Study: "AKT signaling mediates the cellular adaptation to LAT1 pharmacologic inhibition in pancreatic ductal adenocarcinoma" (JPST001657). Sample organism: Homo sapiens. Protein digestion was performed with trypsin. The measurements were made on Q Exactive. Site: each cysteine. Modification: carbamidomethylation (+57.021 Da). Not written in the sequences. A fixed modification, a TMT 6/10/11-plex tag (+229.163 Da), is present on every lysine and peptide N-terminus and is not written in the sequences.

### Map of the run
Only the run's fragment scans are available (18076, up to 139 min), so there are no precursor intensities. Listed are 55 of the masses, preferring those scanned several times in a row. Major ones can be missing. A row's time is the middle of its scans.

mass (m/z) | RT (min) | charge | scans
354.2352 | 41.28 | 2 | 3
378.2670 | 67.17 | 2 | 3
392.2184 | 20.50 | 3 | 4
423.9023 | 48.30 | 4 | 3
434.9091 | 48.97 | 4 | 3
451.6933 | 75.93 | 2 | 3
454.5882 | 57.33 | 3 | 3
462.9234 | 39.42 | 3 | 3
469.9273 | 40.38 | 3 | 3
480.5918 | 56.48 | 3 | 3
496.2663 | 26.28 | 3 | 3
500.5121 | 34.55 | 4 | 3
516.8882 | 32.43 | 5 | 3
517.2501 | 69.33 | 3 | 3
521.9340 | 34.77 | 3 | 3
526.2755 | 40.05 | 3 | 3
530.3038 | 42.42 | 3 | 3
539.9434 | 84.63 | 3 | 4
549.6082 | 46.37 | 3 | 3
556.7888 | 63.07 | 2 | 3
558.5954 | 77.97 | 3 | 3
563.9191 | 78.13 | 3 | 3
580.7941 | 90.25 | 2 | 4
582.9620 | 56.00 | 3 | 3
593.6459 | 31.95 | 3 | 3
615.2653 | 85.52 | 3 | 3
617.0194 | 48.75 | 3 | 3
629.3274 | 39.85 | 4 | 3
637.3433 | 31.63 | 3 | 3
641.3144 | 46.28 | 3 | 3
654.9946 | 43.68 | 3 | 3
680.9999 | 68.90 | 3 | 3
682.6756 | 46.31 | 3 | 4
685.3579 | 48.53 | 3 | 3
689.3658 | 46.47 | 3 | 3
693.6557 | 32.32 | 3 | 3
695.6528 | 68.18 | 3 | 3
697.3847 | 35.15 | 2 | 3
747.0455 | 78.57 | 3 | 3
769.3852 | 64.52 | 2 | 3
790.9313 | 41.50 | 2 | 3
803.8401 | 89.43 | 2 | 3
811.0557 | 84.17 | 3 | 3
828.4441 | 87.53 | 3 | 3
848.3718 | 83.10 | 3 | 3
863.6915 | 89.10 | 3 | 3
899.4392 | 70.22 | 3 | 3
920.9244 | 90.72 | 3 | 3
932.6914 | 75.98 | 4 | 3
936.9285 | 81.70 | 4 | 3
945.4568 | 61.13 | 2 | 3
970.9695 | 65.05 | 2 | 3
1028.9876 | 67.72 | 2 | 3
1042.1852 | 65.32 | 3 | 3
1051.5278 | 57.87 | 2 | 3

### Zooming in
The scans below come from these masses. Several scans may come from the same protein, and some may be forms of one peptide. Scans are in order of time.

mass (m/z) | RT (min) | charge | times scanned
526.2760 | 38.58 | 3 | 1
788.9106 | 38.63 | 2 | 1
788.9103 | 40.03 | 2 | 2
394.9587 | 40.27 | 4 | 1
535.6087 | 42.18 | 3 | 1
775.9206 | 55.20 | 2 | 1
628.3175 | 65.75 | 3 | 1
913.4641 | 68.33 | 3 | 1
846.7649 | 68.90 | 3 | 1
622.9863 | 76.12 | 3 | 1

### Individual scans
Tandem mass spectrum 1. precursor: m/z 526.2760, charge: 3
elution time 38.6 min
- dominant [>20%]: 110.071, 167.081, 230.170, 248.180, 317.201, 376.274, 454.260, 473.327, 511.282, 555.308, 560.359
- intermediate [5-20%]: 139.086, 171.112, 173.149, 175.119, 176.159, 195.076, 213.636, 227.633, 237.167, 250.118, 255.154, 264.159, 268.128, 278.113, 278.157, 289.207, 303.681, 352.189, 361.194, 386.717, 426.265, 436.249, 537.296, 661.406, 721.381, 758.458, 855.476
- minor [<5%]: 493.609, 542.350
Peak labels: immonium H = 110.07, b2(2+) = 227.63, intact tag = 230.17, y2(2+) = 237.17, b3(2+) = 278.16, a1 = 289.21, b1 = 317.20, b5-H3PO4(2+) = 361.19, y1 = 376.27, a2 = 426.27, b2-H2O = 436.25, b2 = 454.26, y2 = 473.33, b3-H2O = 537.30, y3-H2O = 542.35, b3 = 555.31, y3 = 560.36, y4 = 661.41, b5-H3PO4 = 721.38, y5 = 758.46
Peptide: SHTPS(ph)PTSPK [0.99]

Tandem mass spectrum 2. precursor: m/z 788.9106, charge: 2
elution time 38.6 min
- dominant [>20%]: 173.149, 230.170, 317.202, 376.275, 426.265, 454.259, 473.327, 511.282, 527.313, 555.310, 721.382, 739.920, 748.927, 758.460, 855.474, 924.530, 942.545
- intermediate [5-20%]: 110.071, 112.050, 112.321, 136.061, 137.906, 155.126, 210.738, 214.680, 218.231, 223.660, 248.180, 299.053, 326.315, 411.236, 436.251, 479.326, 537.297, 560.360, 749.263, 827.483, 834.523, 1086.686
The same neutral mass as scan 1, at another charge and at about the same time. Recurring here: that scan's b1, b2, b3, y1, y2, y3 and y5.
Peak labels: immonium H = 110.07, intact tag = 230.17, b1 = 317.20, y1 = 376.28, a2 = 426.27, b2-H2O = 436.25, b2 = 454.26, y2 = 473.33, a3 = 527.31, b3-H2O = 537.30, b3 = 555.31, y3 = 560.36, b5-H3PO4 = 721.38, p-H3PO4(2+) = 739.92, y5 = 758.46, y6-H3PO4 = 827.48, y7-H3PO4 = 924.53
Peptide: SHTPS(ph)PTSPK [0.98]

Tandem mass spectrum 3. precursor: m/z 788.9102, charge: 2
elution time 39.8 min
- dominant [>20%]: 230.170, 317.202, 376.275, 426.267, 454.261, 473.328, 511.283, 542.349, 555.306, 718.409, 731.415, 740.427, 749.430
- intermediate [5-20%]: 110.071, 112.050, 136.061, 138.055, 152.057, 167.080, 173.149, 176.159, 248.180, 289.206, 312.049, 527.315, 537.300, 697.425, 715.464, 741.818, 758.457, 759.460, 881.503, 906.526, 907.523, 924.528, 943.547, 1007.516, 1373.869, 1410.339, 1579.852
Same neutral mass as scan 1, at another charge. A modification may sit on another residue here, which would move the fragments between the two sites. Recurring here: that scan's b1, b2, b3, y1 and y2.
Peak labels: immonium H = 110.07, intact tag = 230.17, a1 = 289.21, b1 = 317.20, y1 = 376.28, a2 = 426.27, b2 = 454.26, y2 = 473.33, a3 = 527.32, b3-H2O = 537.30, y3-H3PO4 = 542.35, b3 = 555.31, y7-H3PO4 = 924.53
Peptide: SHTPSPTS(ph)PK [0.50] or SHTPS(ph)PTSPK [0.45]
Positional isomers that this scan does not fully resolve.

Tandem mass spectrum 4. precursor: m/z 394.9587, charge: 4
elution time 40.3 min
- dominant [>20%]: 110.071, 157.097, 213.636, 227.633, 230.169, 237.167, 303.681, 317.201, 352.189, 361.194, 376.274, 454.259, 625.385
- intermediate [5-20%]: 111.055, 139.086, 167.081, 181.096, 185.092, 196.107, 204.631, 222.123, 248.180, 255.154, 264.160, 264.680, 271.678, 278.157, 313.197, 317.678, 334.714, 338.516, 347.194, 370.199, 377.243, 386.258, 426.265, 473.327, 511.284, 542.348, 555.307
The same neutral mass as scan 1, in a different charge state, but 2 min later. A modification may sit on another residue here, which would move the fragments between the two sites. Shared peaks include that scan's b1, b2, b2(2+), b3, b3(2+), y1, y2 and y2(2+).
Peak labels: immonium H = 110.07, internal-PS-CO = 157.10, internal-PS-H2O = 167.08, internal-PS = 185.09, b2(2+) = 227.63, intact tag = 230.17, y2(2+) = 237.17, y3-H3PO4(2+) = 271.68, b3(2+) = 278.16, b1 = 317.20, b4-H2O(2+) = 317.68, b5-H2O(2+) = 361.19, b5(2+) = 370.20, y1 = 376.27, a2 = 426.27, b2 = 454.26, y2 = 473.33, y3-H3PO4 = 542.35, b3 = 555.31
Peptide: SHTPSPTS(ph)PK [0.95]

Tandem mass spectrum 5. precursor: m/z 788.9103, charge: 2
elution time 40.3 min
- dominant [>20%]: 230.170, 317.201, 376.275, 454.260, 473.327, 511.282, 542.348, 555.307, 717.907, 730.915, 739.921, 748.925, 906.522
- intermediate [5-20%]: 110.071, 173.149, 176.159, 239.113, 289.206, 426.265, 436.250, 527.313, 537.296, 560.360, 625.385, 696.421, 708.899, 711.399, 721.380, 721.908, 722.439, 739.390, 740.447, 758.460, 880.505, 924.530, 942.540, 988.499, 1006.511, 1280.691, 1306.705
Peak labels: immonium H = 110.07, intact tag = 230.17, internal-HT = 239.11, a1 = 289.21, b1 = 317.20, y1 = 376.28, a2 = 426.27, b2-H2O = 436.25, b2 = 454.26, y2 = 473.33, a3 = 527.31, b3-H2O = 537.30, y3-H2O = 542.35, b3 = 555.31, y3 = 560.36, b5-H3PO4 = 721.38, p-H3PO4(2+) = 739.92, y5-H2O = 740.45, y5 = 758.46, y7-H3PO4 = 924.53, b8-H3PO4 = 1006.51
Peptide: SHTPS(ph)PTSPK [0.40] or SHTPSPTS(ph)PK [0.25] or SHTPSPT(ph)SPK [0.20] or SHT(ph)PSPTSPK [0.10]
Positional isomers that this scan does not fully resolve.

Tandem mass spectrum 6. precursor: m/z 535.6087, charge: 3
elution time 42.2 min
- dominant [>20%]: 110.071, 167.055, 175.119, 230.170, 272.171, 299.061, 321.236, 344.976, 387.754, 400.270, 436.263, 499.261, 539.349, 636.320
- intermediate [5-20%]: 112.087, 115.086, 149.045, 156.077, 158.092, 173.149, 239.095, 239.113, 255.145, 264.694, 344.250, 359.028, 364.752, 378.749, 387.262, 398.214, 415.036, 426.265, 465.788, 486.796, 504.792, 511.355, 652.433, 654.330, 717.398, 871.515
Peak labels: immonium H = 110.07, immonium R-NH3 = 112.09, y1-NH3 = 158.09, y1 = 175.12, intact tag = 230.17, y2-NH3 = 255.15, y2 = 272.17, b5(2+) = 378.75, y4-H2O = 398.21, b2-NH3 = 426.27, b6(2+) = 436.26, y5-H3PO4 = 499.26, b7(2+) = 504.79, b3-NH3 = 539.35, y6-H3PO4 = 636.32, b4-NH3 = 652.43, b6 = 871.52
Peptide: RGLLSN(deam)HT(ph)GSPR [0.85] or other [0.15]

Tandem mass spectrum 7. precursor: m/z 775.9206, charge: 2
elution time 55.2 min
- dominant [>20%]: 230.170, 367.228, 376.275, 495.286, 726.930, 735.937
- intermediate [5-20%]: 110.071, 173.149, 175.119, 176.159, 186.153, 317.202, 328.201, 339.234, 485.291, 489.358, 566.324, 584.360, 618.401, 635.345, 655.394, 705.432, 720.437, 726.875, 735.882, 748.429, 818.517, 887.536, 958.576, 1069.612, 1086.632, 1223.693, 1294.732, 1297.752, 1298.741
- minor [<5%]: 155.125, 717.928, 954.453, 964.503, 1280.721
Peak labels: immonium H = 110.07, intact tag = 230.17, a1 = 339.23, b1 = 367.23, y1 = 376.28, y2 = 489.36, b2 = 495.29, b3 = 566.32, y3 = 618.40, b4-H3PO4 = 635.35, y4 = 705.43, p-H3PO4(2+) = 726.93, b5-H3PO4 = 748.43, y5 = 818.52, y6-H3PO4 = 887.54, y7-H3PO4 = 958.58, b7-H3PO4 = 964.50, y8-H3PO4 = 1086.63
Peptide: HQAS(ph)ISELK [0.99]

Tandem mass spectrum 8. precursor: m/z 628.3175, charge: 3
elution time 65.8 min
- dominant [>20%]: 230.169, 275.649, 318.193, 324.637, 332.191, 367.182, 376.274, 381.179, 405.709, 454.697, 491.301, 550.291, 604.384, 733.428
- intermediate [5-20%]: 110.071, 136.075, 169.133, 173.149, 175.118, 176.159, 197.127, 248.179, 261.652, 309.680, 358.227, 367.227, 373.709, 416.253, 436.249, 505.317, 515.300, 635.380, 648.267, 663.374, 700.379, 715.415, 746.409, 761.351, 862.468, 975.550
Peak labels: immonium H = 110.07, intact tag = 230.17, b3-H3PO4(2+) = 275.65, b3(2+) = 324.64, b4-H3PO4(2+) = 332.19, b1 = 367.23, y1 = 376.27, b4(2+) = 381.18, b5-H3PO4(2+) = 405.71, b2-H3PO4 = 436.25, b5(2+) = 454.70, y2 = 491.30, b3-H3PO4 = 550.29, y3 = 604.38, b3 = 648.27, b4-H3PO4 = 663.37, y4-H2O = 715.42, y4 = 733.43, b4 = 761.35, y5 = 862.47, y6 = 975.55
Peptide: HS(ph)NLM(ox)LEELDK [0.99]

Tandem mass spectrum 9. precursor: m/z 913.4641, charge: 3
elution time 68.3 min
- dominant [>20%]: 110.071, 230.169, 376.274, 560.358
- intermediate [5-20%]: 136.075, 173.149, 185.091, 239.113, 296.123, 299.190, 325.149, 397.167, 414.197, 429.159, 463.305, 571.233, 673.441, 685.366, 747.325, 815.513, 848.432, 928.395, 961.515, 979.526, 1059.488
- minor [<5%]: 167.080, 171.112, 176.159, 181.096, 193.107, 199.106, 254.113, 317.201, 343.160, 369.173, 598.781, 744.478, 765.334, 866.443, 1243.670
Peak labels: immonium H = 110.07, immonium Y = 136.08, internal-PS-H2O = 167.08, internal-TP-CO = 171.11, internal-TP-H2O = 181.10, internal-PS = 185.09, internal-TP = 199.11, intact tag = 230.17, internal-HT = 239.11, a1 = 369.17, y1 = 376.27, b1 = 397.17, internal-PSED = 429.16, y2 = 463.31, y3 = 560.36, internal-PSEDAA = 571.23, b8(2+) = 598.78, y4 = 673.44, b5-H3PO4 = 685.37, y5 = 744.48, b5-H2O = 765.33, y6 = 815.51, b6-H3PO4 = 848.43, b6-H2O = 928.40, b7-H3PO4 = 961.52, b7 = 1059.49, y10 = 1243.67
Peptide: S(ph)PSTTYLHTPTPSEDAAIPSK [0.90]

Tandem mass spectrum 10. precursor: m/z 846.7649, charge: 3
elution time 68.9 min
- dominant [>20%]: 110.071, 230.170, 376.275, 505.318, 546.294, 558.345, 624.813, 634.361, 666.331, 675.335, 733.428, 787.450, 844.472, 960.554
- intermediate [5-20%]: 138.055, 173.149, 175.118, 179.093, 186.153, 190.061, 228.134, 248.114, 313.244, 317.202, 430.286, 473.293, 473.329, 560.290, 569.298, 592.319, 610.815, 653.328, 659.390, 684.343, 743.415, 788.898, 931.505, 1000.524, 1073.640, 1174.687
Peak labels: immonium H = 110.07, internal-LN = 228.13, intact tag = 230.17, b1 = 317.20, y1 = 376.28, b2 = 430.29, y2 = 505.32, b3 = 558.35, b9-H3PO4(2+) = 569.30, y3 = 634.36, b4 = 659.39, b11-H3PO4(2+) = 684.34, y4 = 733.43, b5 = 787.45, b6 = 844.47, b7 = 931.51, y6 = 960.55, b8-H3PO4 = 1000.52, y7 = 1073.64, y8 = 1174.69
Peptide: SLQTQGSS(ph)HETLNIVEEK [0.90] or SLQTQGS(ph)SHETLNIVEEK [0.05]
Positional isomers that this scan does not fully resolve.

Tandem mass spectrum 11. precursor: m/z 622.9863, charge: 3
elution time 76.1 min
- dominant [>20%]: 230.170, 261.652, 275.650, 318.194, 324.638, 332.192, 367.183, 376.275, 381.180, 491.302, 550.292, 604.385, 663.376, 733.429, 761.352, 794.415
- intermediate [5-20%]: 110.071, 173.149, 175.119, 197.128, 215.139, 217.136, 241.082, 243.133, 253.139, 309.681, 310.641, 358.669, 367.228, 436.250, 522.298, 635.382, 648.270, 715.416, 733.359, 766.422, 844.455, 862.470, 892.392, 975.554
Relative to scan 8, the neutral mass is about 15.99 Da lighter. Shared peaks include scan 8's b4, b4(2+), y1, y2, y3, y4, y5 and y6.
Peak labels: immonium H = 110.07, internal-LE-CO = 215.14, intact tag = 230.17, internal-LE = 243.13, b3-H3PO4(2+) = 275.65, b3(2+) = 324.64, b4-H3PO4(2+) = 332.19, b1 = 367.23, y1 = 376.28, b4(2+) = 381.18, b2-H3PO4 = 436.25, y2 = 491.30, b3-H3PO4 = 550.29, y3 = 604.39, b3 = 648.27, b4-H3PO4 = 663.38, y4-H2O = 715.42, a4 = 733.36, y4 = 733.43, b4 = 761.35, b5-H3PO4 = 794.42, y5-H2O = 844.46, y5 = 862.47, b5 = 892.39, y6 = 975.55
Peptide: HS(ph)NLMLEELDK [0.99]

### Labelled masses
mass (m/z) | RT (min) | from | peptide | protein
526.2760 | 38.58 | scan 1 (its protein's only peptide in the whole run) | SHTPS(ph)PTSPK | CAP2 (rests on one peptide)
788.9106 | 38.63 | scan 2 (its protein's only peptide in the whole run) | SHTPS(ph)PTSPK | CAP2 (rests on one peptide)
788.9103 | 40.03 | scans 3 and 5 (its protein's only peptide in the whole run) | SHTPSPTS(ph)PK (site uncertain) | CAP2 (rests on one peptide)
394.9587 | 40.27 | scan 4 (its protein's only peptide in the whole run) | SHTPSPTS(ph)PK | CAP2 (rests on one peptide)
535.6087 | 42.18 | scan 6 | RGLLSN(deam)HT(ph)GSPR | CHAF1A
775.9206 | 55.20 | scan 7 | HQAS(ph)ISELK | EPB41L2
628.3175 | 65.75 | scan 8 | HS(ph)NLM(ox)LEELDK | EPB41L2
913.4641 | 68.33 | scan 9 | S(ph)PSTTYLHTPTPSEDAAIPSK | CHAF1A
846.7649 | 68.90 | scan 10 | SLQTQGSS(ph)HETLNIVEEK (site uncertain) | EPB41L2
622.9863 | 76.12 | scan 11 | HS(ph)NLMLEELDK | EPB41L2

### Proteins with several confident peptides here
- Scans 6 and 9: 2 peptides of Chromatin assembly factor 1 subunit A (CHAF1A, Q13111). These scans cover residues 763-795 of its 956 residues.
- Scans 7, 8, 10 and 11: 3 peptides of Band 4.1-like protein 2 (EPB41L2, O43491). These scans cover residues 626-636, 644-652 and 676-693 of its 1005 residues.